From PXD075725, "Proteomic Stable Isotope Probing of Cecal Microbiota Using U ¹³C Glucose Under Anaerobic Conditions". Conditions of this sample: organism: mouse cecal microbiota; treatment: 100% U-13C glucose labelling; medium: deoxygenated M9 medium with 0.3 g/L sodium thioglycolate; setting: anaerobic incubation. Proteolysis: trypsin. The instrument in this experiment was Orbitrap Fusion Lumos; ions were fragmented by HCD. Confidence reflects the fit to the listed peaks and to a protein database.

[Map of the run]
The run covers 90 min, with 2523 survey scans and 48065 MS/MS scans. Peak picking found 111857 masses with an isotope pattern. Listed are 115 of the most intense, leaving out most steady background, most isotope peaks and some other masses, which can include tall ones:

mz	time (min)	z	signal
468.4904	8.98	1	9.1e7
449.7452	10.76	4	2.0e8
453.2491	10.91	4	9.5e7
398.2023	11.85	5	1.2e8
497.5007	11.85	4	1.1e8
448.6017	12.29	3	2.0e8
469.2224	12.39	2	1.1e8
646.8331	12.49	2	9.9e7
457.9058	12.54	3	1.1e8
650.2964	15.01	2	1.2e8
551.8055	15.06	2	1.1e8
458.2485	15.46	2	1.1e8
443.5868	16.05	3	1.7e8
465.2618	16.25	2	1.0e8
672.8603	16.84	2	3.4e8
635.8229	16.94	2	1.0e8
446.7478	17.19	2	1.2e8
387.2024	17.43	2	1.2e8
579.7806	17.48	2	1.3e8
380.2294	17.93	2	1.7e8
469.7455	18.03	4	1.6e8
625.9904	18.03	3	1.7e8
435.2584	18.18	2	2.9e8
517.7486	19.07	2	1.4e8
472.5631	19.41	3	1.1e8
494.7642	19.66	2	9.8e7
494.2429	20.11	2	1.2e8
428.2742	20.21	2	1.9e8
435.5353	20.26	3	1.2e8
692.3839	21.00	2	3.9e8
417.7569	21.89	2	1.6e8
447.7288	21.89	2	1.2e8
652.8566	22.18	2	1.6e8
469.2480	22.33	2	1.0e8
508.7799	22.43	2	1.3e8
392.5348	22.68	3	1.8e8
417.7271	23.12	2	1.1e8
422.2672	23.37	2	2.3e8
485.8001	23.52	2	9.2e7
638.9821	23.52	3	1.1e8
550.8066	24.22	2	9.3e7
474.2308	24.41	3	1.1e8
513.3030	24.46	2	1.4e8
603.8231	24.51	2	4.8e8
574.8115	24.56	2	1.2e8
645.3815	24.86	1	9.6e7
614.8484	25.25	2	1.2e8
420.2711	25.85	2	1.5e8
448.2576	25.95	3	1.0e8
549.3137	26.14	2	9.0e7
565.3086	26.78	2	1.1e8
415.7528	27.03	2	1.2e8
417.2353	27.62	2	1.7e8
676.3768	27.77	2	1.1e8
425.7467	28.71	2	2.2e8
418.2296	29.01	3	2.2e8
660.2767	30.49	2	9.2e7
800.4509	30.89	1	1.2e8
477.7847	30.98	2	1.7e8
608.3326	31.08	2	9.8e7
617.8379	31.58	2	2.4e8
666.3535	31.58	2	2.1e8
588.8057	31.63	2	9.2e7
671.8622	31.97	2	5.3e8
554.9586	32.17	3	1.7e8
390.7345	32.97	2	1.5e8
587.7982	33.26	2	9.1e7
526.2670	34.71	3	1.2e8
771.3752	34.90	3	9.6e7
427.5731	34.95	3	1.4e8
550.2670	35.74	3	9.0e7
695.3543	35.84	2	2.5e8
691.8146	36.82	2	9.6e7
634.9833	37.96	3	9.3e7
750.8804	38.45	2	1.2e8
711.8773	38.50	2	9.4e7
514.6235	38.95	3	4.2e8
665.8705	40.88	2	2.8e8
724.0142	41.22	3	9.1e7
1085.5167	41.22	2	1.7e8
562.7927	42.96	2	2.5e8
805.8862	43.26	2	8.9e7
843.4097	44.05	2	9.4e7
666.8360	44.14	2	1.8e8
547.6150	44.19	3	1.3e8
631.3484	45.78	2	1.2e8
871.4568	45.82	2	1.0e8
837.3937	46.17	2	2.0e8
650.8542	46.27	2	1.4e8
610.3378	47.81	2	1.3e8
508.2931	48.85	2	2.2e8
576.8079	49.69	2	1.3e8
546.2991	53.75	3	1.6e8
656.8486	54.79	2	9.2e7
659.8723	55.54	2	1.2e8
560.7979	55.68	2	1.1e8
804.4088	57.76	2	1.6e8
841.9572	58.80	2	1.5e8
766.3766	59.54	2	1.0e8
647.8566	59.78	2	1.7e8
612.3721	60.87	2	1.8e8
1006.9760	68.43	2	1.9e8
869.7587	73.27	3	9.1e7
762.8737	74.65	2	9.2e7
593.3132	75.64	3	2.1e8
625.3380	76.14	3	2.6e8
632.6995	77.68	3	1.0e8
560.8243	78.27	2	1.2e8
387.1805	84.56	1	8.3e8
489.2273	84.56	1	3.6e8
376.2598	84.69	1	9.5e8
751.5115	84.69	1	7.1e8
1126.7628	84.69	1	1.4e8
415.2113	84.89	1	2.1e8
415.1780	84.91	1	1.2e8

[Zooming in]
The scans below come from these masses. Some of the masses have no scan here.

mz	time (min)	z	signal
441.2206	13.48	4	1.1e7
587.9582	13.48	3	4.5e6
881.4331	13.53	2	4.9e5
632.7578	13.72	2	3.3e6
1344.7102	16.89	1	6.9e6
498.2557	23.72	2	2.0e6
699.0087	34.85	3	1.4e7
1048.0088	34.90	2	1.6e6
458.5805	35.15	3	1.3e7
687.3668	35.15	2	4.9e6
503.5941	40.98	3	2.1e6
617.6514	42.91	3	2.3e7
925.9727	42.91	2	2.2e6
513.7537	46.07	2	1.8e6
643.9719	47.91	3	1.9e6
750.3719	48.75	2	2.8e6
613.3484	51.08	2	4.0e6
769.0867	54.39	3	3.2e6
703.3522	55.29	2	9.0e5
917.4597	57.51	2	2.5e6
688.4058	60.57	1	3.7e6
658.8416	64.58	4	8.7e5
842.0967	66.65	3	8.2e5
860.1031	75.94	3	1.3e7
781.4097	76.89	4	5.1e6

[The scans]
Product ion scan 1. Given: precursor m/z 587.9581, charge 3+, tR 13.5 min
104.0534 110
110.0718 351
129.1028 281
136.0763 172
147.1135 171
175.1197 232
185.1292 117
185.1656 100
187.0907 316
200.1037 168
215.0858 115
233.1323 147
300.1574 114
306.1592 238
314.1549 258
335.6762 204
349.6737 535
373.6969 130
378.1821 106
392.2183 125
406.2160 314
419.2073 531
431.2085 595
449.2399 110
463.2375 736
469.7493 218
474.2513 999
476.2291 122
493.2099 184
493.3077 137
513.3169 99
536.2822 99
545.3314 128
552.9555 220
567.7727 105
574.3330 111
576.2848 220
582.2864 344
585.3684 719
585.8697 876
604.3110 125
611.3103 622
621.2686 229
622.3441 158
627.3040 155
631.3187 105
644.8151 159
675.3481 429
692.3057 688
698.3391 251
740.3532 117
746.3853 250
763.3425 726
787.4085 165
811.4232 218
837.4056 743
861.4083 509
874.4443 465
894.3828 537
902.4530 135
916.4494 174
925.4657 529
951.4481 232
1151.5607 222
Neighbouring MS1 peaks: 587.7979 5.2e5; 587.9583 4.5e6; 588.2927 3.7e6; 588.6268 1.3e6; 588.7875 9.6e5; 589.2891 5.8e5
Fragment assignments: imm M at 104.0534 | imm H at 110.0718 | y1 at 175.1197 | int(AL) at 185.1292 | y2 at 306.1592 | b5(2+) at 314.1549 | b6(2+) at 349.6737 | b7(2+) at 406.2160 | y7(2+) at 419.2073 | b8(2+) at 463.2375 | y4 at 474.2513 | y8(2+) at 476.2291 | b10-17(2+) at 567.7727 | b10(2+) at 576.2848 | precursor-17(3+) at 582.2864 | y5 at 611.3103 | b5 at 627.3040 | b11(2+) at 644.8151 | b6 at 698.3391 | y6 at 740.3532 | b7 at 811.4232 | y7 at 837.4056 | b8 at 925.4657 | y8 at 951.4481 | b10 at 1151.5607
Top hit: AFRDHALNPEHPAMR
P(correct): 0.99
Other possibilities: nothing close

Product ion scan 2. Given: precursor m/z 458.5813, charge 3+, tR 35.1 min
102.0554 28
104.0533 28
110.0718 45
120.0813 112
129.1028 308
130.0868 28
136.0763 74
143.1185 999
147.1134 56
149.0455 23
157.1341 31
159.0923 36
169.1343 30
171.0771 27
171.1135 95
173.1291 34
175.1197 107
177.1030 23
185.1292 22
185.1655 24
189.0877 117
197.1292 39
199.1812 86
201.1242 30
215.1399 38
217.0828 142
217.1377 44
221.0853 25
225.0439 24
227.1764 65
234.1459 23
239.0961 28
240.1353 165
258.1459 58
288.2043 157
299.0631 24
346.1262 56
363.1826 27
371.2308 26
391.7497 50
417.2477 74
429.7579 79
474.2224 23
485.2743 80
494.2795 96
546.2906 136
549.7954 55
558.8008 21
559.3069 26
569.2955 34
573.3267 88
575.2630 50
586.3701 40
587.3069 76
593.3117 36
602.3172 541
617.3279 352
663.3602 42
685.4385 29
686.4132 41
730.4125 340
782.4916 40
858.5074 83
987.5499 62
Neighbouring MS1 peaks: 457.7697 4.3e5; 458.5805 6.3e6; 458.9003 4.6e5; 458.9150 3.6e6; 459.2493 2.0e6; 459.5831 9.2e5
Fragment assignments: imm E at 102.0554 | a2 at 143.1185 | int(LA-28) at 157.1341 | b2 at 171.1135 | int(IS-28) at 173.1291 | y1 at 175.1197 | int(LA) at 185.1292 | int(SE-28) at 189.0877 | int(IS) at 201.1242 | int(SE) at 217.0828 | b3-18 at 240.1353 | b3 at 258.1459 | y2 at 288.2043 | int(SEE) at 346.1262 | int(EKL) at 371.2308 | y3 at 417.2477 | y7(2+) at 429.7579 | int(SEEK) at 474.2224 | y8-18(2+) at 485.2743 | y8(2+) at 494.2795 | y4 at 546.2906 | y9-18(2+) at 549.7954 | y9(2+) at 558.8008 | y9(2+) 13C at 559.3069 | y10-18(2+) at 593.3117 | y10(2+) at 602.3172 | y5 at 617.3279 | y6 at 730.4125 | y7 at 858.5074 | y8 at 987.5499
Top hit: GISEEKLAEELR
P(correct): 0.99
Other possibilities: nothing close

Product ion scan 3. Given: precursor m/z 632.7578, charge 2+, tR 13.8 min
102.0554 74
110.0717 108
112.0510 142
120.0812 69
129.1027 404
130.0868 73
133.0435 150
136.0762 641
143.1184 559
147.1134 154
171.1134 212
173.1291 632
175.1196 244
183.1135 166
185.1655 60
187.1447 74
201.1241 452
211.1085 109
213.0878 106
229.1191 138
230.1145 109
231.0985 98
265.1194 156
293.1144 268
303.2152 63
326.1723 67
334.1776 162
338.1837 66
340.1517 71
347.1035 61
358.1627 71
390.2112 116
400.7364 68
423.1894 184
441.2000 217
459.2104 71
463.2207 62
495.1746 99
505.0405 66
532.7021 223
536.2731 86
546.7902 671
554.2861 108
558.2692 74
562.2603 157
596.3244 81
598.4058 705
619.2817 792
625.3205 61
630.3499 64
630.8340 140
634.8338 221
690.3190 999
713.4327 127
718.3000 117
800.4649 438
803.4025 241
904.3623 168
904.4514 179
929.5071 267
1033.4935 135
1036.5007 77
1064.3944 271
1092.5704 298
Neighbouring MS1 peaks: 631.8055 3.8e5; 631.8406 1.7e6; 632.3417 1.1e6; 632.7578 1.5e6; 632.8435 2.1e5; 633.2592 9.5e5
Fragment assignments: imm E at 102.0554 | imm C(cam) at 133.0435 | imm Y at 136.0762 | a2 at 173.1291 | y1 at 175.1196 | b2-18 at 183.1135 | b2 at 201.1241 | y2 at 338.1837 | int(C[Carbamidomethyl]GE) at 347.1035 | y8(2+) at 532.7021 | y4 at 558.2692 | y5 at 718.3000 | y7 at 904.3623 | y8 at 1064.3944
Top hit: TVC[Carbamidomethyl]GEC[Carbamidomethyl]GYYR
P(correct): 0.99
Other possibilities: nothing close

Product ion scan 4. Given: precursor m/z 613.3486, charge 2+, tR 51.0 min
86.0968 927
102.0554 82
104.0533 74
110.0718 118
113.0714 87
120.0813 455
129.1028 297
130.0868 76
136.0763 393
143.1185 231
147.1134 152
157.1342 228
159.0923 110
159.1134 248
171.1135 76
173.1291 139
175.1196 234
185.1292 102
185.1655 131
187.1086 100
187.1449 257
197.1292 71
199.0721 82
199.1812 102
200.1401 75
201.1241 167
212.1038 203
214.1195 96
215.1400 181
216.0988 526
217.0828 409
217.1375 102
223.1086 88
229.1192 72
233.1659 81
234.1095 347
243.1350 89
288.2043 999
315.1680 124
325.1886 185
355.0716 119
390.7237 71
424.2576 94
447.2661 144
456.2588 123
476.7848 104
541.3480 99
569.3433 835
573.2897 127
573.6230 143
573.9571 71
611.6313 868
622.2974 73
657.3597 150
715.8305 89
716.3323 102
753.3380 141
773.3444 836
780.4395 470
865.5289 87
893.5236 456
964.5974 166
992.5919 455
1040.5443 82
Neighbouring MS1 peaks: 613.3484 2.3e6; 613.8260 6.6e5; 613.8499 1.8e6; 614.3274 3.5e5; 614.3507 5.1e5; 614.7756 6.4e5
Fragment assignments: imm L/I at 86.0968 | y1-18 at 102.0554 | y2-18 at 216.0988 | y2-17 at 217.0828 | y2 at 234.1095 | y3-18 at 315.1680 | b6-17(2+) at 325.1886 | b7(2+) at 390.7237 | int(PNLV) at 424.2576 | b8(2+) at 447.2661 | b4 at 456.2588 | a5 at 541.3480 | b5 at 569.3433 | y6 at 657.3597 | b7 at 780.4395 | a8 at 865.5289 | b8 at 893.5236 | a9 at 964.5974 | b9 at 992.5919
Top hit: RADLIPNLVNT
P(correct): 0.99
Other possibilities: nothing close

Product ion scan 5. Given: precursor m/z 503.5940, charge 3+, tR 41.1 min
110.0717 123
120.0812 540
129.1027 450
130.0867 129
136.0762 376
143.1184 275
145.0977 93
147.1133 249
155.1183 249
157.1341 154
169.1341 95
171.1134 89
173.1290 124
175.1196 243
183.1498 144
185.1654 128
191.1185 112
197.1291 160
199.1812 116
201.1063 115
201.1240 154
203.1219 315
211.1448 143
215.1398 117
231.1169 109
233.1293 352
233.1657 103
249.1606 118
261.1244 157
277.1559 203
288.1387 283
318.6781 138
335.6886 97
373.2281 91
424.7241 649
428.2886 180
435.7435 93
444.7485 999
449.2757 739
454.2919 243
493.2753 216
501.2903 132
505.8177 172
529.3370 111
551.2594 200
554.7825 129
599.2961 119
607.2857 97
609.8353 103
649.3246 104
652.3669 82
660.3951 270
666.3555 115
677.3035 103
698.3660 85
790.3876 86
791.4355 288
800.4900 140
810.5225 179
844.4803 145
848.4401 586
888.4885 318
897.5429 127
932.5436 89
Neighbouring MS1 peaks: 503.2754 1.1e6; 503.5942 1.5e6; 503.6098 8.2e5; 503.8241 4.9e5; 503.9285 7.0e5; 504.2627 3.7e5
Fragment assignments: imm H at 110.0717 | imm Y at 136.0762 | y1 at 175.1196 | a2 at 203.1219 | b2 at 231.1169 | b3 at 288.1387 | y8(2+) at 424.7241 | y10(2+) at 554.7825 | y8 at 848.4401
Top hit: VMGLPYPGGPHIDR
P(correct): 0.90
Other possibilities: nothing close

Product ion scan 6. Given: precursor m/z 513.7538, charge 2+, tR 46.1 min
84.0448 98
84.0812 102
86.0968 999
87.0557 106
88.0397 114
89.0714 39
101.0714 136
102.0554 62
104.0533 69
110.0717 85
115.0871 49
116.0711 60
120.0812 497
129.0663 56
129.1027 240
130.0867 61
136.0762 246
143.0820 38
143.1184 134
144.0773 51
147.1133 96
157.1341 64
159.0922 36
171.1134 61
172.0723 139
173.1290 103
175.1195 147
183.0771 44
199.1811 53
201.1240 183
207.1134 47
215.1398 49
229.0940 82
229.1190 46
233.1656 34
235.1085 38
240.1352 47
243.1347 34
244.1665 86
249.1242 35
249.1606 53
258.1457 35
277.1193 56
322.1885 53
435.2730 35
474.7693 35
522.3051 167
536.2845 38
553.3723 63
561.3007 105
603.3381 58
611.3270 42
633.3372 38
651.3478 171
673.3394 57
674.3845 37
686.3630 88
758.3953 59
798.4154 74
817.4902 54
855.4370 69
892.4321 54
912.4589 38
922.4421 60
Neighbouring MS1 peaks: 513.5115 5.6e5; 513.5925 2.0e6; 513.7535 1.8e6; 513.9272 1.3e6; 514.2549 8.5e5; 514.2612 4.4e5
Fragment assignments: imm E-18 at 84.0448 | imm L/I at 86.0968 | a1 at 87.0557 | imm E at 102.0554 | imm F at 120.0812 | a2 at 144.0773 | b2 at 172.0723 | int(SI-28) at 173.1290 | y1 at 175.1195 | int(SI) at 201.1240 | b3 at 229.0940 | int(FE-28) at 249.1242 | int(FE) at 277.1193 | y2 at 322.1885 | y3 at 435.2730 | y4 at 522.3051 | y5-18 at 633.3372 | y5 at 651.3478 | y6 at 798.4154 | y7 at 855.4370 | y8 at 912.4589
Top hit: NGGFESIFR
P(correct): 0.99
Other possibilities: nothing close

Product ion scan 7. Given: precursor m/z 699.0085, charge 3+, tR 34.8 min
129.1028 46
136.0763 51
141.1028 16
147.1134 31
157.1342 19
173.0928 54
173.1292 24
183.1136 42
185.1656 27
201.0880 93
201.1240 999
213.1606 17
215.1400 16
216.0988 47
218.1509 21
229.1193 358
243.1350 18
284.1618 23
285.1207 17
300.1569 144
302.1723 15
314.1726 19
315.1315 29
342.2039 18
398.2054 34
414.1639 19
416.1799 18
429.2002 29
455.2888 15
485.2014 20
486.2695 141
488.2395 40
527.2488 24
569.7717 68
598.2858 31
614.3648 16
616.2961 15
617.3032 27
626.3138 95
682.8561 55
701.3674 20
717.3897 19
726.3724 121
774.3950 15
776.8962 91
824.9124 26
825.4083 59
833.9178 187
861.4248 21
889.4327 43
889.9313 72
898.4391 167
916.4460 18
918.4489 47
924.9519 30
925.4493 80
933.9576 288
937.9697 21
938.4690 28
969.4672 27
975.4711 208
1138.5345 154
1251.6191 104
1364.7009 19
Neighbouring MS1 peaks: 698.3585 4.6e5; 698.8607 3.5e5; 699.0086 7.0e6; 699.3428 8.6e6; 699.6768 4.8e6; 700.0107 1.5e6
Fragment assignments: y1-18 at 129.1028 | imm Y at 136.0763 | y1 at 147.1134 | int(AE-28) at 173.0928 | int(AE) at 201.0880 | a2 at 201.1240 | int(NT) at 216.0988 | y2 at 218.1509 | b2 at 229.1193 | int(TSI-18) at 284.1618 | b3 at 300.1569 | int(TSI) at 302.1723 | int(LAE) at 314.1726 | int(AEN) at 315.1315 | int(AENT) at 416.1799 | b4 at 429.2002 | y5 at 486.2695 | y10(2+) at 488.2395 | y11(2+) at 569.7717 | y6 at 614.3648 | y12-18(2+) at 617.3032 | y12(2+) at 626.3138 | y13(2+) at 682.8561 | y14(2+) at 726.3724 | y7 at 774.3950 | y15(2+) at 776.8962 | y16-18(2+) at 824.9124 | y16-17(2+) at 825.4083 | y16(2+) at 833.9178 | y8 at 861.4248 | y17-18(2+) at 889.4327 | y17-17(2+) at 889.9313 | y17(2+) at 898.4391 | y9 at 918.4489 | y18-18(2+) at 924.9519 | y18-17(2+) at 925.4493 | y18(2+) at 933.9576 | y10 at 975.4711 | y11 at 1138.5345 | y12 at 1251.6191 | y13 at 1364.7009
Top hit: DLAENTSILYGGSC[Carbamidomethyl]KPGNAK
P(correct): 0.99
Other possibilities: nothing close

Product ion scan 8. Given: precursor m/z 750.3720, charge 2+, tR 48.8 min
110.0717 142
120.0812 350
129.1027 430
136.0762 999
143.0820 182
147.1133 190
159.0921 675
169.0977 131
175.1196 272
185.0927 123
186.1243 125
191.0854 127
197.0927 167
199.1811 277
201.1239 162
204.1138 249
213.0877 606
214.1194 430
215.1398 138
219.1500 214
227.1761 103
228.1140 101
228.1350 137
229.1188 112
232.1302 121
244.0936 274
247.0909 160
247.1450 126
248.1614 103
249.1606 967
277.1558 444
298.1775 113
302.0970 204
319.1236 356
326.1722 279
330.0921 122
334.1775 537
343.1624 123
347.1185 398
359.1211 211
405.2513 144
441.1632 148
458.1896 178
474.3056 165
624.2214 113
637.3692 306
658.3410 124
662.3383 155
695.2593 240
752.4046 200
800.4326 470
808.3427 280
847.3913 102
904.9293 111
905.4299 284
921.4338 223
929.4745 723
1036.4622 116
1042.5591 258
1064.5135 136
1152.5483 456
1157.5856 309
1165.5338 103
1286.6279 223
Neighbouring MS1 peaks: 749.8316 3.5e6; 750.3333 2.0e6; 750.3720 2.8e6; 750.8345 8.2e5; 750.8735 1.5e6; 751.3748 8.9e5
Fragment assignments: imm Y at 136.0762 | y1 at 175.1196 | a2 at 186.1243 | b2-17 at 197.0927 | b2 at 214.1194 | b3 at 343.1624 | int(NED) at 359.1211 | b4-17 at 441.1632 | b4 at 458.1896 | y4 at 474.3056 | y5 at 637.3692 | y6 at 800.4326 | y7 at 929.4745 | y8 at 1042.5591 | y9 at 1157.5856 | y10 at 1286.6279
Top hit: VNEDIEYYSVIR
P(correct): 0.95
Other possibilities: nothing close

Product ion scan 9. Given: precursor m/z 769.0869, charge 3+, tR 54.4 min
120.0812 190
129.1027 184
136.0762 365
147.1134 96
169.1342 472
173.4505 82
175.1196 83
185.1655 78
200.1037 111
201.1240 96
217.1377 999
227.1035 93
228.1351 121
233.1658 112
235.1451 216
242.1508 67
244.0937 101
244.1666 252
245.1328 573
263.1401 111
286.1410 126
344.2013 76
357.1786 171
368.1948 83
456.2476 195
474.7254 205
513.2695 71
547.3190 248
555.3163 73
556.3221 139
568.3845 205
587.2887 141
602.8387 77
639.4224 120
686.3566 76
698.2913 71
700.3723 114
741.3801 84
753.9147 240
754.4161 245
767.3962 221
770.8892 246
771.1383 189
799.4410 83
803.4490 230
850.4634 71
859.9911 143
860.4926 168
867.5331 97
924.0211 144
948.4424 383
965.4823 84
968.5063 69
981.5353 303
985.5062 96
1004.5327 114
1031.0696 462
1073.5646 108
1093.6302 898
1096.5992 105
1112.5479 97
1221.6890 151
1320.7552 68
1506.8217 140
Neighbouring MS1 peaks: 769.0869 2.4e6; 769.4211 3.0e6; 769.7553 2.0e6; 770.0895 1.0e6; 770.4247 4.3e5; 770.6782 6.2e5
Fragment assignments: y1-18 at 129.1027 | y1 at 147.1134 | a2 at 217.1377 | int(PE) at 227.1035 | int(VQ) at 228.1351 | int(GAL) at 242.1508 | int(DGA) at 244.0937 | y2 at 244.1666 | b2 at 245.1328 | int(VGE) at 286.1410 | b3 at 344.2013 | int(EVQ) at 357.1786 | y10(2+) at 547.3190 | y5 at 568.3845 | b6 at 587.2887 | y11-17(2+) at 602.8387 | y6 at 639.4224 | b7 at 700.3723 | y14(2+) at 753.9147 | y14(2+) 13C at 754.4161 | b8 at 799.4410 | y15(2+) at 803.4490 | y16(2+) at 859.9911 | y16(2+) 13C at 860.4926 | y8 at 867.5331 | y18(2+) at 924.0211 | y19(2+) at 981.5353 | b10 at 985.5062 | y20(2+) at 1031.0696 | y10 at 1093.6302 | y21(2+) at 1096.5992 | y11 at 1221.6890 | y12 at 1320.7552 | y14 at 1506.8217
Top hit: IMVDGALVGEVQPEVEAPVKPK
P(correct): 0.99
Other possibilities: nothing close

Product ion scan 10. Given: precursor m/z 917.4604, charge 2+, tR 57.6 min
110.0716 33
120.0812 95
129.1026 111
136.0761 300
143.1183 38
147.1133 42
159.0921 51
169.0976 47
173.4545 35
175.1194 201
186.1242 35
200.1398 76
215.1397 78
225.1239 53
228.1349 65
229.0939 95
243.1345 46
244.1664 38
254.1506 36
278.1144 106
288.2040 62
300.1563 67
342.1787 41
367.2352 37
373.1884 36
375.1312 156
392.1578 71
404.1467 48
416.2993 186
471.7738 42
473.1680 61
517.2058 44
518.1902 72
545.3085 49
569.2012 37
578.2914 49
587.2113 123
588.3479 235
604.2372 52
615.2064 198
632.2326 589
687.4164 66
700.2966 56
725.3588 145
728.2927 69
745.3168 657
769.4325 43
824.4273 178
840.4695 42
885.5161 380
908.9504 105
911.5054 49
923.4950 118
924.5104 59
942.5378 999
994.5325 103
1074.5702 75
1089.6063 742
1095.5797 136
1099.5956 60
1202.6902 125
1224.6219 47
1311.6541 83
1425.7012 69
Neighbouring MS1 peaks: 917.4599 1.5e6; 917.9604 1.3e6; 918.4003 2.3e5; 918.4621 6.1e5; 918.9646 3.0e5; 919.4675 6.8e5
Fragment assignments: imm F at 120.0812 | imm Y at 136.0761 | y1 at 175.1194 | int(NL-28) at 200.1398 | int(NL) at 228.1349 | int(NN) at 229.0939 | int(YN) at 278.1144 | y2 at 288.2040 | int(NNL) at 342.1787 | int(YNN) at 392.1578 | b3 at 404.1467 | y3 at 416.2993 | y9(2+) at 471.7738 | b4 at 518.1902 | y10(2+) at 545.3085 | y5 at 588.3479 | a5 at 604.2372 | b5-17 at 615.2064 | b5 at 632.2326 | y6 at 687.4164 | b6-17 at 728.2927 | b6 at 745.3168 | y8 at 885.5161 | precursor-17(2+) at 908.9504 | y9 at 942.5378 | y10 at 1089.6063 | y11 at 1202.6902
Top hit: [Gln->pyro-Glu]-QEYNNLFGPTVGDKIR
P(correct): 0.99
Other possibilities: nothing close

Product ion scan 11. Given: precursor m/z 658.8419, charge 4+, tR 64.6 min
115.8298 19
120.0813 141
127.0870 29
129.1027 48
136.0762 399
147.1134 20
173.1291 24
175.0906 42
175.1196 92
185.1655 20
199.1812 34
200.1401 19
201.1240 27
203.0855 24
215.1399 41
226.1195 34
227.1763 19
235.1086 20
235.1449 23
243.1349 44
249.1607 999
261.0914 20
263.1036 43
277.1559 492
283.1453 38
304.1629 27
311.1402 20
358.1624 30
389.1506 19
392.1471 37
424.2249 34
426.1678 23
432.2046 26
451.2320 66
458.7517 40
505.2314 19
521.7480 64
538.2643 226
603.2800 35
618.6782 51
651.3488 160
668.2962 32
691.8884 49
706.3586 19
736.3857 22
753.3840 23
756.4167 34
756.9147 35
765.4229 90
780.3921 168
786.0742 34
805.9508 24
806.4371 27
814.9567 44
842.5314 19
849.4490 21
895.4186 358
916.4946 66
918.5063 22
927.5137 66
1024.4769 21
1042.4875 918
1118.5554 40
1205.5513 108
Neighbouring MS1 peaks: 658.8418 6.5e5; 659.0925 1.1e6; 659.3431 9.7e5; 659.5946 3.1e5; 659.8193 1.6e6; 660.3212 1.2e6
Fragment assignments: imm F at 120.0813 | imm Y at 136.0762 | y1 at 175.1196 | int(EI-28) at 215.1399 | int(PQ) at 226.1195 | int(EI) at 243.1349 | a2 at 249.1607 | int(ME) at 261.0914 | b2 at 277.1559 | int(MEQ) at 389.1506 | y15(3+) at 618.6782 | y11(2+) at 691.8884 | y12-18(2+) at 756.4167 | y12-17(2+) at 756.9147 | y12(2+) at 765.4229 | y19(3+) at 786.0742 | y13-18(2+) at 805.9508 | y13-17(2+) at 806.4371 | y13(2+) at 814.9567 | y15-18(2+) at 918.5063 | y15(2+) at 927.5137
Top hit: LYMEQNPQVFGEIVWRPVDRR
P(correct): 0.90
Other possibilities: nothing close
Probably mixed in: LYFDELSFER/2 at m/z 659.82, with y2 at 304.1629 | b3 at 424.2249 | y3 at 451.2320 | y4 at 538.2643 | y5 at 651.3488 | b5 at 668.2962 | y6 at 780.3921 | y7 at 895.4186 | y8 at 1042.4875 | y9 at 1205.5513

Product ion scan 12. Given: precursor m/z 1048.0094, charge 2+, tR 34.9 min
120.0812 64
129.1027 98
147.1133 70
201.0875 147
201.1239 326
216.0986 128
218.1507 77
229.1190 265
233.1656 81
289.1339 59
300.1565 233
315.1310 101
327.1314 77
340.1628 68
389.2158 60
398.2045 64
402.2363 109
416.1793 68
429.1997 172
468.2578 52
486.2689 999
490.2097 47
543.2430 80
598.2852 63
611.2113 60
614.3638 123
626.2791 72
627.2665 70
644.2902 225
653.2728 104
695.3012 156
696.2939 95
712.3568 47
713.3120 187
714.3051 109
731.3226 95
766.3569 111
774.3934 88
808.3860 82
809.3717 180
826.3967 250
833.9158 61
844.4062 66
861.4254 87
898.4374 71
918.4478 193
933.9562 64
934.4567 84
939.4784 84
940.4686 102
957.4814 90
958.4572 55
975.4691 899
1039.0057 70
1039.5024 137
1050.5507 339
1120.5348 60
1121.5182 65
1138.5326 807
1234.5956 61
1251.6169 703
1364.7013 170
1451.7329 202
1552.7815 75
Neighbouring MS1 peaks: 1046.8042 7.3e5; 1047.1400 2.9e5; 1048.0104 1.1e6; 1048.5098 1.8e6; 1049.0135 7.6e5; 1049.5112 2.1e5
The same neutral mass as scan 7, at another charge and at about the same time. The peaks in common include that scan's y9, y10, y11, y12, y13, y16(2+), y17(2+) and y18(2+).
Fragment assignments: y1-18 at 129.1027 | y1 at 147.1133 | int(AE) at 201.0875 | a2 at 201.1239 | int(NT) at 216.0986 | y2 at 218.1507 | b2 at 229.1190 | int(C[Carbamidomethyl]K) at 289.1339 | b3 at 300.1565 | int(AEN) at 315.1310 | int(PGNA) at 340.1628 | y4 at 389.2158 | int(AENT) at 416.1793 | b4 at 429.1997 | y5 at 486.2689 | b5 at 543.2430 | y6 at 614.3638 | b6-18 at 626.2791 | b6-17 at 627.2665 | b6 at 644.2902 | b7-18 at 713.3120 | b7 at 731.3226 | y7 at 774.3934 | b8-18 at 826.3967 | y16(2+) at 833.9158 | b8 at 844.4062 | y8 at 861.4254 | y17(2+) at 898.4374 | y9 at 918.4478 | y18(2+) at 933.9562 | y18(2+) 13C at 934.4567 | b9-18 at 939.4784 | b9-17 at 940.4686 | b9 at 957.4814 | y10 at 975.4691 | precursor-18(2+) at 1039.0057 | precursor-17(2+) at 1039.5024 | y11 at 1138.5326 | b12 at 1234.5956 | y12 at 1251.6169 | y13 at 1364.7013 | y14 at 1451.7329 | y15 at 1552.7815
Top hit: DLAENTSILYGGSC[Carbamidomethyl]KPGNAK
P(correct): 0.99
Other possibilities: nothing close

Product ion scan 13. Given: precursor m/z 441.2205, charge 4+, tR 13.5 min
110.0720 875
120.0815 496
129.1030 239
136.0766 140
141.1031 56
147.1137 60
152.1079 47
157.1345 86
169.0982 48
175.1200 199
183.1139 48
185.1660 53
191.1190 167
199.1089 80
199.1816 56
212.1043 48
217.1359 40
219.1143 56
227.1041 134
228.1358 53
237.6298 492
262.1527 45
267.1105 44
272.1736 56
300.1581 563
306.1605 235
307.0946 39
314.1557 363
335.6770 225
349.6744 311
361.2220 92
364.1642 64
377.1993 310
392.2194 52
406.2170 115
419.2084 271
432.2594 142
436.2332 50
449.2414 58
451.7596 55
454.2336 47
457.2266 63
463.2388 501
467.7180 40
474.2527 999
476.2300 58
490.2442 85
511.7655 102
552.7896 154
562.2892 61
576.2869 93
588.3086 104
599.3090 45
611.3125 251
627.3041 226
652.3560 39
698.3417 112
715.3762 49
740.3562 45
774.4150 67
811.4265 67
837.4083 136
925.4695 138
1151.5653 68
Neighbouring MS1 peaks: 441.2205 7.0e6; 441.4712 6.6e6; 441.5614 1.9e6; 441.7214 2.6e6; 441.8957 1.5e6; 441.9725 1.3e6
Same neutral mass as scan 1, at another charge and at about the same time. Recurring here: that scan's y1, y2, y4, y5, y6, y7, y7(2+) and y8(2+).
Fragment assignments: imm H at 110.0720 | imm F at 120.0815 | int(PA-28) at 141.1031 | int(PA) at 169.0982 | y1 at 175.1200 | a2 at 191.1190 | int(PE-28) at 199.1089 | int(NP) at 212.1043 | b2 at 219.1143 | int(PE) at 227.1041 | int(LN) at 228.1358 | y4(2+) at 237.6298 | int(EH) at 267.1105 | y2 at 306.1605 | b5(2+) at 314.1557 | b6(2+) at 349.6744 | int(PEH) at 364.1642 | y3 at 377.1993 | b7(2+) at 406.2170 | y7(2+) at 419.2084 | int(HALN) at 436.2332 | b8-18(2+) at 454.2336 | y4-17 at 457.2266 | b8(2+) at 463.2388 | y8-17(2+) at 467.7180 | y4 at 474.2527 | y8(2+) at 476.2300 | b4 at 490.2442 | b9(2+) at 511.7655 | b10(2+) at 576.2869 | a5 at 599.3090 | y5 at 611.3125 | b5 at 627.3041 | b6 at 698.3417 | y6 at 740.3562 | b7 at 811.4265 | y7 at 837.4083 | b8 at 925.4695 | b10 at 1151.5653
Top hit: AFRDHALNPEHPAMR
P(correct): 0.99
Other possibilities: nothing close

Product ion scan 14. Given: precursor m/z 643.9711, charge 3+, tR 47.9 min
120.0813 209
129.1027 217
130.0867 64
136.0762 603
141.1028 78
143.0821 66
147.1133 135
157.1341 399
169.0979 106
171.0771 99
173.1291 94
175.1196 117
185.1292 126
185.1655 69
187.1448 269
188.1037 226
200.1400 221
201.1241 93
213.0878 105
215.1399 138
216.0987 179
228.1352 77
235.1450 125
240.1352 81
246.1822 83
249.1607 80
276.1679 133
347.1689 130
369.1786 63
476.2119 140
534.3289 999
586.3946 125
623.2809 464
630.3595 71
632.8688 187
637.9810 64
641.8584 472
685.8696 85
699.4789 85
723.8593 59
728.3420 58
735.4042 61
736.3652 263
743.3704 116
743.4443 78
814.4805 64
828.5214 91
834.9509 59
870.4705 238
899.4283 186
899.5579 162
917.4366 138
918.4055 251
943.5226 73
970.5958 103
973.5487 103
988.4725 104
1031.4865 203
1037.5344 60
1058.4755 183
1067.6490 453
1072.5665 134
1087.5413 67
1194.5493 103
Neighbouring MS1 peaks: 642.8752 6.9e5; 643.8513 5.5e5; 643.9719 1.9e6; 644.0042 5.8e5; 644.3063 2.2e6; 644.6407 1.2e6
Fragment assignments: imm F at 120.0813 | imm Y at 136.0762 | y1 at 175.1196 | y3 at 347.1689 | y4 at 476.2119 | y5 at 623.2809 | y12(2+) at 728.3420 | y6 at 736.3652 | y7 at 899.4283 | b8 at 918.4055 | b9 at 1031.4865 | b10 at 1194.5493
Top hit: KTNMQEADIYLFEGDR
P(correct): 0.99
Other possibilities: nothing close

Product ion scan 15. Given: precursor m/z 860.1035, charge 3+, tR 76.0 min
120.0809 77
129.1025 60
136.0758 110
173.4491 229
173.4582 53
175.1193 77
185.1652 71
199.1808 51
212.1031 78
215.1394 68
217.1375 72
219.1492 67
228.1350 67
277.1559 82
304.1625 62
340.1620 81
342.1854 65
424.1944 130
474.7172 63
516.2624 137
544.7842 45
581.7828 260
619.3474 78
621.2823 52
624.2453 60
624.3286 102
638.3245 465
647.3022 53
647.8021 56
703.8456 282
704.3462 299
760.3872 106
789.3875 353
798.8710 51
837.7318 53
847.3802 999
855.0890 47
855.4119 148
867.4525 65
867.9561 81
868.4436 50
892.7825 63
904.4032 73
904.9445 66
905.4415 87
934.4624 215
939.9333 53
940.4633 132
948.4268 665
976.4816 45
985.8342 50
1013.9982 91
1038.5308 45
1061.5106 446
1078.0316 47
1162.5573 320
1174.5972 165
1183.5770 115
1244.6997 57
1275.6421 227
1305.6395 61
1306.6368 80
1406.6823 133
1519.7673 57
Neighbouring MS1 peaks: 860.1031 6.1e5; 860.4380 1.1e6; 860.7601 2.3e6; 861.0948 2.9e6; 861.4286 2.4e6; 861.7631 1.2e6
Fragment assignments: imm F at 120.0809 | y1 at 175.1193 | a2 at 185.1652 | y7 at 760.3872 | y21(3+) at 789.3875 | y14(2+) at 798.8710 | y15(2+) at 855.4119 | y16(2+) at 904.9445 | y16(2+) 13C at 905.4415 | y17(2+) at 940.4633 | y18(2+) at 1013.9982 | y19(2+) at 1078.0316 | y21(2+) at 1183.5770
Top hit: VLPNQFAVLDDMAEFKQEVASAR
P(correct): 0.90
Other possibilities: nothing close
Probably mixed in: ALSDRYDLPMIMLITPETSEER/3 at m/z 860.76, with y2 at 304.1625 | y5 at 621.2823 | y7 at 847.3802 | b8 at 934.4624 | y8 at 948.4268 | y9 at 1061.5106 | b10 at 1162.5573 | y10 at 1174.5972 | b11 at 1275.6421 | y11 at 1305.6395 | b12 at 1406.6823 | b13 at 1519.7673

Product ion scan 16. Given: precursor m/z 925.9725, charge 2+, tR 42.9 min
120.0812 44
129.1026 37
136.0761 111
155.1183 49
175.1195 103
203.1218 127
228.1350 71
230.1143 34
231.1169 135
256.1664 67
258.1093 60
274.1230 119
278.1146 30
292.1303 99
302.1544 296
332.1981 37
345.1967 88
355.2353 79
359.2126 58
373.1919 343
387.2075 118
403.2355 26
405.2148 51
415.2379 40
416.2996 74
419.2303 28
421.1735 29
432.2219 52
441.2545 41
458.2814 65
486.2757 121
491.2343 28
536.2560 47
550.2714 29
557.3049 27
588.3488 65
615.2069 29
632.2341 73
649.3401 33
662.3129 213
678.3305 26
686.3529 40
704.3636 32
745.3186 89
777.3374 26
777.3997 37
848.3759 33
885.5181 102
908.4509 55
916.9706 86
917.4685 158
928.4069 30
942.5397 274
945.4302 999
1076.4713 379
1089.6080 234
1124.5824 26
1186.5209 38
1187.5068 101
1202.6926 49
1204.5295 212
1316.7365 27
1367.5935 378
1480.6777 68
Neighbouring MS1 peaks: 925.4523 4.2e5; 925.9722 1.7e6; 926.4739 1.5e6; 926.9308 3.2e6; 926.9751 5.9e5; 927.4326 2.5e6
Against scan 10, this peptide measures about 17.02 Da heavier. Recurring here: that scan's y1, y3, y5, y8, y9, y10 and y11. Shifted by that mass: that scan's b3 to 421.1735.
Fragment assignments: imm F at 120.0812 | imm Y at 136.0761 | y1 at 175.1195 | a2 at 230.1143 | b2 at 258.1093 | int(LFGP) at 415.2379 | y3 at 416.2996 | b3 at 421.1735 | y5 at 588.3488 | b5-17 at 632.2341 | b6-17 at 745.3186 | y8 at 885.5181 | precursor-18(2+) at 916.9706 | precursor-17(2+) at 917.4685 | y9 at 942.5397 | y10 at 1089.6080 | y11 at 1202.6926 | y12 at 1316.7365
Top hit: QEYNNLFGPTVGDKIR
P(correct): 0.99
Other possibilities: nothing close

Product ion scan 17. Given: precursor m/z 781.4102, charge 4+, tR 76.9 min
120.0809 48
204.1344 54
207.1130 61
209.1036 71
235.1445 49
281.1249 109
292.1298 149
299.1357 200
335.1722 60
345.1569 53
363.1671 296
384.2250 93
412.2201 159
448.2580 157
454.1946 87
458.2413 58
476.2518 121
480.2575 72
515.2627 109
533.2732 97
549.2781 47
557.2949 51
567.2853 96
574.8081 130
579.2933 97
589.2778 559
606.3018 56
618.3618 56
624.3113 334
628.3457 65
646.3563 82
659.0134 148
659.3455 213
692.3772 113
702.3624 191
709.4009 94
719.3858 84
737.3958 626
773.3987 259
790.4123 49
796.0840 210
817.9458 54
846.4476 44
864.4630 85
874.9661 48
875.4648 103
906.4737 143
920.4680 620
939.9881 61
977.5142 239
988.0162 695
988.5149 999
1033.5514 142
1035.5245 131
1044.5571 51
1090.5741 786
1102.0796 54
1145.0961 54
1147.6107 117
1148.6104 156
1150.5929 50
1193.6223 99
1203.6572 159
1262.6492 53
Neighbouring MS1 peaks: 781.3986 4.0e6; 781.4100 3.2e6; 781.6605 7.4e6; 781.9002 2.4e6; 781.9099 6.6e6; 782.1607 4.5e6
Fragment assignments: imm F at 120.0809 | y2 at 204.1344 | b2 at 209.1036 | int(PSN-18) at 281.1249 | int(PSN) at 299.1357 | int(IPSN) at 412.2201 | y4 at 448.2580 | b6-18 at 549.2781 | b6 at 567.2853 | b12(2+) at 574.8081 | b7-18 at 606.3018 | b7 at 624.3113 | y18(3+) at 659.0134 | y18(3+) 13C at 659.3455 | a8 at 709.4009 | b8-18 at 719.3858 | b8 at 737.3958 | y22(3+) at 796.0840 | y15(2+) at 817.9458 | y16(2+) at 874.9661 | y18(2+) at 988.0162 | b20(2+) at 988.5149 | b11 at 1035.5245 | y19(2+) at 1044.5571 | y21(2+) at 1145.0961 | y10 at 1147.6107 | b12 at 1148.6104 | y22(2+) at 1193.6223
Top hit: AHASTVGIPSNLPENGLGFLVEKEVDMLGK
P(correct): 0.90
Other possibilities: nothing close
Probably mixed in: EGLDGLADVITTMAR/2 at m/z 781.40, with y5 at 579.2933 | y6 at 692.3772 | y8 at 906.4737 | y9 at 977.5142 | y12 at 1262.6492

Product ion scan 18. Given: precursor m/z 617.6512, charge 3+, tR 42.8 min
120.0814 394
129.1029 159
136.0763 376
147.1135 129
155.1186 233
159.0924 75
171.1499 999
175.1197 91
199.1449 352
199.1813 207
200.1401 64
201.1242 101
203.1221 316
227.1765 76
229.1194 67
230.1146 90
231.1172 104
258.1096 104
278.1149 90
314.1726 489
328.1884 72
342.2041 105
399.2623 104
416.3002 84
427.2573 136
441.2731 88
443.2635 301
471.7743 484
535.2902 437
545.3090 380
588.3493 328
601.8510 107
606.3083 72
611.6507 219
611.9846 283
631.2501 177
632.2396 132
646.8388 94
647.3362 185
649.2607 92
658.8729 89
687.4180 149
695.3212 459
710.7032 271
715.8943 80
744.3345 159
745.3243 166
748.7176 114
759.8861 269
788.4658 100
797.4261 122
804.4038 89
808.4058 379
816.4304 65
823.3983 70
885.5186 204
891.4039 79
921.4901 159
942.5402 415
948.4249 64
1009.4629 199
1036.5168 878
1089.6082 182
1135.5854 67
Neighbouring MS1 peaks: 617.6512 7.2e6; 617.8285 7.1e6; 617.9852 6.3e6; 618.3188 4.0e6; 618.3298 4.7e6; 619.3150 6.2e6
Same neutral mass as scan 16, in a different charge state and at about the same time. Shared peaks include that scan's b2, y1, y3, y5, y8, y9 and y10.
Fragment assignments: imm F at 120.0814 | imm Y at 136.0763 | y1 at 175.1197 | y3-17(2+) at 200.1401 | int(TV) at 201.1242 | a2 at 230.1146 | b2 at 258.1096 | int(YN) at 278.1149 | y3 at 416.3002 | y8(2+) at 443.2635 | y9(2+) at 471.7743 | y10(2+) at 545.3090 | y5 at 588.3493 | y11(2+) at 601.8510 | precursor-18(3+) at 611.6507 | precursor-17(3+) at 611.9846 | b5-18 at 631.2501 | b5-17 at 632.2396 | b5 at 649.2607 | y12(2+) at 658.8729 | y6 at 687.4180 | y13(2+) at 715.8943 | b6-18 at 744.3345 | b6-17 at 745.3243 | y7 at 788.4658 | y14(2+) at 797.4261 | y8 at 885.5186 | b7-18 at 891.4039 | y9 at 942.5402 | b8-18 at 948.4249 | y10 at 1089.6082
Top hit: QEYNNLFGPTVGDKIR
P(correct): 0.99
Other possibilities: nothing close
Probably mixed in: VVDLLC[Carbamidomethyl]PYQK/2 at m/z 617.83, with y1 at 147.1135 | b2 at 199.1449 | b3 at 314.1726 | b4 at 427.2573 | y4 at 535.2902 | y5 at 695.3212 | y6 at 808.4058 | y7 at 921.4901 | y8 at 1036.5168 | y9 at 1135.5854

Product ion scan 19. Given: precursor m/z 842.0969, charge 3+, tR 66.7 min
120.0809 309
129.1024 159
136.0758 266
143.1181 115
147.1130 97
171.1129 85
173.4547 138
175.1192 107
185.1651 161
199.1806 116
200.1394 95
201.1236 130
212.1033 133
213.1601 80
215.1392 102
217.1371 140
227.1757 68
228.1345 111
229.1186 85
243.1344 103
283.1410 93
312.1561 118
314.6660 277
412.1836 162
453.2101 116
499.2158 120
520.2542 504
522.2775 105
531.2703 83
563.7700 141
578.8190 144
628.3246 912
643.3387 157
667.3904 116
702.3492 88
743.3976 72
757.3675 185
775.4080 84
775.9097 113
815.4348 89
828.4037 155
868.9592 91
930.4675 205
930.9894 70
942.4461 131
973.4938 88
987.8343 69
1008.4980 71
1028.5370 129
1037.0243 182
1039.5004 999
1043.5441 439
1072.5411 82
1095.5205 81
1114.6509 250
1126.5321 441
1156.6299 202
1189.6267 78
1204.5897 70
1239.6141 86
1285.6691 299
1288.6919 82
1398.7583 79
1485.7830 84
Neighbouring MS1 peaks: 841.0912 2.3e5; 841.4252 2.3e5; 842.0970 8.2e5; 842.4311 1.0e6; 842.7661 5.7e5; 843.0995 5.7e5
Fragment assignments: y1 at 175.1192 | int(LI-28) at 199.1806 | int(IS) at 201.1236 | int(PN) at 212.1033 | int(EL-28) at 215.1392 | int(LI) at 227.1757 | int(LD) at 229.1186 | int(EL) at 243.1344 | int(PNA) at 283.1410 | y5(2+) at 314.6660 | int(PNAE) at 412.1836 | y9(2+) at 520.2542 | b9(2+) at 522.2775 | y4 at 531.2703 | y10(2+) at 563.7700 | b10(2+) at 578.8190 | y5 at 628.3246 | b11(2+) at 643.3387 | b6 at 702.3492 | b13(2+) at 743.3976 | y6 at 757.3675 | b7 at 815.4348 | y7 at 828.4037 | b8 at 930.4675 | y8 at 942.4461 | b19-18(2+) at 1037.0243 | y9 at 1039.5004 | b9 at 1043.5441 | y10 at 1126.5321 | b10 at 1156.6299 | y11 at 1239.6141 | b11 at 1285.6691 | b12 at 1398.7583 | b13 at 1485.7830
Top hit: LAEKMELDLIEISPNAEPPVC[Carbamidomethyl]R
P(correct): 0.99
Other possibilities: nothing close

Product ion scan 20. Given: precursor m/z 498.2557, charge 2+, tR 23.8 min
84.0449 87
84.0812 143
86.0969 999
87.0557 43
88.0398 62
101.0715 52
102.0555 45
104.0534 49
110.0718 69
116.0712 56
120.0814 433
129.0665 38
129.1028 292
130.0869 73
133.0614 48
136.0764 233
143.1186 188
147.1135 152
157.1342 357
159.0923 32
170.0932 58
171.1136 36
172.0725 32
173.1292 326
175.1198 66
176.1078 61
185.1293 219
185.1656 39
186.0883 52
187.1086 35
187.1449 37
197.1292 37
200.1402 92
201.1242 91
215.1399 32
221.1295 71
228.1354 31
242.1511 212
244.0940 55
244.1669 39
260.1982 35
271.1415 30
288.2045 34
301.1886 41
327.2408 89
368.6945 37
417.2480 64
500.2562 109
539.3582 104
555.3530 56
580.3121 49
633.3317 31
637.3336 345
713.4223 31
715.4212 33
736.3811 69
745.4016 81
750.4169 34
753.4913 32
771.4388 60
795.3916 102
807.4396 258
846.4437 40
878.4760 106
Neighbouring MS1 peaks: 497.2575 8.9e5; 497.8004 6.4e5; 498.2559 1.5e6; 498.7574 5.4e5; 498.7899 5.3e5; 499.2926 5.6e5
Fragment assignments: nothing assigned
Top hit: no reliable match

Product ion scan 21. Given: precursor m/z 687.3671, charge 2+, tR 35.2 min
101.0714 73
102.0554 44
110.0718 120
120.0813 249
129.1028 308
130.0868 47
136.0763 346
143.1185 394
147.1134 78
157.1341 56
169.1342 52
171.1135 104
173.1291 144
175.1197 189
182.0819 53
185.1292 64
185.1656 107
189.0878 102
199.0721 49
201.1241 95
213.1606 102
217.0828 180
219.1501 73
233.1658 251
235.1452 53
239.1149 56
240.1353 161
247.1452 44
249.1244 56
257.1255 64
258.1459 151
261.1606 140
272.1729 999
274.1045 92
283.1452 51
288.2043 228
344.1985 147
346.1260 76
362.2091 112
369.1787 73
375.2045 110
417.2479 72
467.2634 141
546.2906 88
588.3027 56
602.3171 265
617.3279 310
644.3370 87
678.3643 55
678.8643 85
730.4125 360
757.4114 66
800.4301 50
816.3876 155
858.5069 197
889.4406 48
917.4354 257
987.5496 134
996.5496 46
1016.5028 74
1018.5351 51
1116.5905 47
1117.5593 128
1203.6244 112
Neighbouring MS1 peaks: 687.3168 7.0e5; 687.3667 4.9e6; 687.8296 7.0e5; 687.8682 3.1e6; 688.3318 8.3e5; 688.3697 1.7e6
The same neutral mass as scan 2, at another charge and at about the same time. Recurring here: that scan's y2, y3, y4, y5, y6, y7, y8 and y10(2+).
Fragment assignments: imm E at 102.0554 | a2 at 143.1185 | b2 at 171.1135 | y1 at 175.1197 | b3-18 at 240.1353 | b3 at 258.1459 | y2 at 288.2043 | int(SEE) at 346.1260 | b4-18 at 369.1787 | y3 at 417.2479 | y4 at 546.2906 | y10(2+) at 602.3171 | y5 at 617.3279 | precursor-18(2+) at 678.3643 | precursor-18(2+) 13C at 678.8643 | y6 at 730.4125 | b7 at 757.4114 | y7 at 858.5069 | y8 at 987.5496 | y9 at 1116.5905 | y10 at 1203.6244
Top hit: GISEEKLAEELR
P(correct): 0.99
Other possibilities: nothing close

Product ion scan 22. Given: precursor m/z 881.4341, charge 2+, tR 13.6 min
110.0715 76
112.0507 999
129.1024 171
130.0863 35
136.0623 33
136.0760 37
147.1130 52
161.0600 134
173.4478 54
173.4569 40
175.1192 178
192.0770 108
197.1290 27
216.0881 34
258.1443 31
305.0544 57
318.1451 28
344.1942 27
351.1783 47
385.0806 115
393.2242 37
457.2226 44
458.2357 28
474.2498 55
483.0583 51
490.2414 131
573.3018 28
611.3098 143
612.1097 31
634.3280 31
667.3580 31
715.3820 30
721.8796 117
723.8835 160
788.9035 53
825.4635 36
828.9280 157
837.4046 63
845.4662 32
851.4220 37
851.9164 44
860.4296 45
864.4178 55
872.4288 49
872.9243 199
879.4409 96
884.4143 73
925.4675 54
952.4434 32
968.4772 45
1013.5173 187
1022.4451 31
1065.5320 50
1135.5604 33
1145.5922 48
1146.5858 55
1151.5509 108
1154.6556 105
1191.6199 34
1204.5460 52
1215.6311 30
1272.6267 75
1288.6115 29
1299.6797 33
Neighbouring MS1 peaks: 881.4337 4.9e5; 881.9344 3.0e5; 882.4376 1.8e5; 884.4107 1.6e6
Same neutral mass as scan 13, in a different charge state and at about the same time. Recurring here: that scan's b4, b8, b10, y1, y4, y5 and y7.
Fragment assignments: imm H at 110.0715 | y1 at 175.1192 | y4-17 at 457.2226 | y4 at 474.2498 | b4 at 490.2414 | y5 at 611.3098 | y7 at 837.4046 | precursor-18(2+) at 872.4288 | precursor-17(2+) at 872.9243 | b8 at 925.4675 | y10 at 1135.5604 | b10 at 1151.5509 | y11 at 1272.6267 | b11 at 1288.6115
Top hit: AFRDHALNPEHPAMR
P(correct): 0.90
Other possibilities: nothing close

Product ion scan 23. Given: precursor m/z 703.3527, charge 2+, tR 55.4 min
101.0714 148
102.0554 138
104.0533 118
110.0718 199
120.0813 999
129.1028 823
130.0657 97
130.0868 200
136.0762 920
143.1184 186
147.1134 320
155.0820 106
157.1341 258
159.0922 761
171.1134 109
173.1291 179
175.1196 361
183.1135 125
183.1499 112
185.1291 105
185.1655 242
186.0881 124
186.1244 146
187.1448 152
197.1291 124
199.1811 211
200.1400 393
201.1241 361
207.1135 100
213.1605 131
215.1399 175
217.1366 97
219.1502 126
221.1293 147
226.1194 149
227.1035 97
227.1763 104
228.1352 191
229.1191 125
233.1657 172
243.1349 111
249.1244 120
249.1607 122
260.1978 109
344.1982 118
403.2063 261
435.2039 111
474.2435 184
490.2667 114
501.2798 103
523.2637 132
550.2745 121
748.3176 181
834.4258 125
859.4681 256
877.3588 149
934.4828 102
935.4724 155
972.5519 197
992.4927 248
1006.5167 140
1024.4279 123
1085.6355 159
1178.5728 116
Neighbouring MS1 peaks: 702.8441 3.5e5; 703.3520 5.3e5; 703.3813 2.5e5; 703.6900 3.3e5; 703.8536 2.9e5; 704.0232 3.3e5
Fragment assignments: imm F at 120.0813 | imm W at 159.0922 | y1 at 175.1196 | a2 at 200.1400 | b2 at 228.1352 | y4 at 403.2063 | y5 at 550.2745 | y8 at 834.4258 | y9 at 935.4724 | y10 at 992.4927 | y11 at 1178.5728
Top hit: NLWGTANVFGNGR
P(correct): 0.99
Other possibilities: nothing close

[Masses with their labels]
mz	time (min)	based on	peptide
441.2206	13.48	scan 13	AFRDHALNPEHPAMR
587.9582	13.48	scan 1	AFRDHALNPEHPAMR
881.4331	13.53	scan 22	AFRDHALNPEHPAMR
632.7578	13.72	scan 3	TVC[Carbamidomethyl]GEC[Carbamidomethyl]GYYR
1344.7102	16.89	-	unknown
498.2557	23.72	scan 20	unknown
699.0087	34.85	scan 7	DLAENTSILYGGSC[Carbamidomethyl]KPGNAK
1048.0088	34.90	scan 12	DLAENTSILYGGSC[Carbamidomethyl]KPGNAK
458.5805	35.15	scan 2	GISEEKLAEELR
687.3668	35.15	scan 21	GISEEKLAEELR
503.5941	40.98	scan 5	VMGLPYPGGPHIDR
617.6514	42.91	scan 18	QEYNNLFGPTVGDKIR
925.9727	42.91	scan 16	QEYNNLFGPTVGDKIR
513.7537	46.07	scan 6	NGGFESIFR
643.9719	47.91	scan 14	KTNMQEADIYLFEGDR
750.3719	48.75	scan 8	VNEDIEYYSVIR
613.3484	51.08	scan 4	RADLIPNLVNT
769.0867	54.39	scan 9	IMVDGALVGEVQPEVEAPVKPK
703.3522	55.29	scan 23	NLWGTANVFGNGR
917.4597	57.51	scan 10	[Gln->pyro-Glu]-QEYNNLFGPTVGDKIR
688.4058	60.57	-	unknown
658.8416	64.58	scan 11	LYMEQNPQVFGEIVWRPVDRR
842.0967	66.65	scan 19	LAEKMELDLIEISPNAEPPVC[Carbamidomethyl]R
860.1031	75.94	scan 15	VLPNQFAVLDDMAEFKQEVASAR
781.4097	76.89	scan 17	AHASTVGIPSNLPENGLGFLVEKEVDMLGK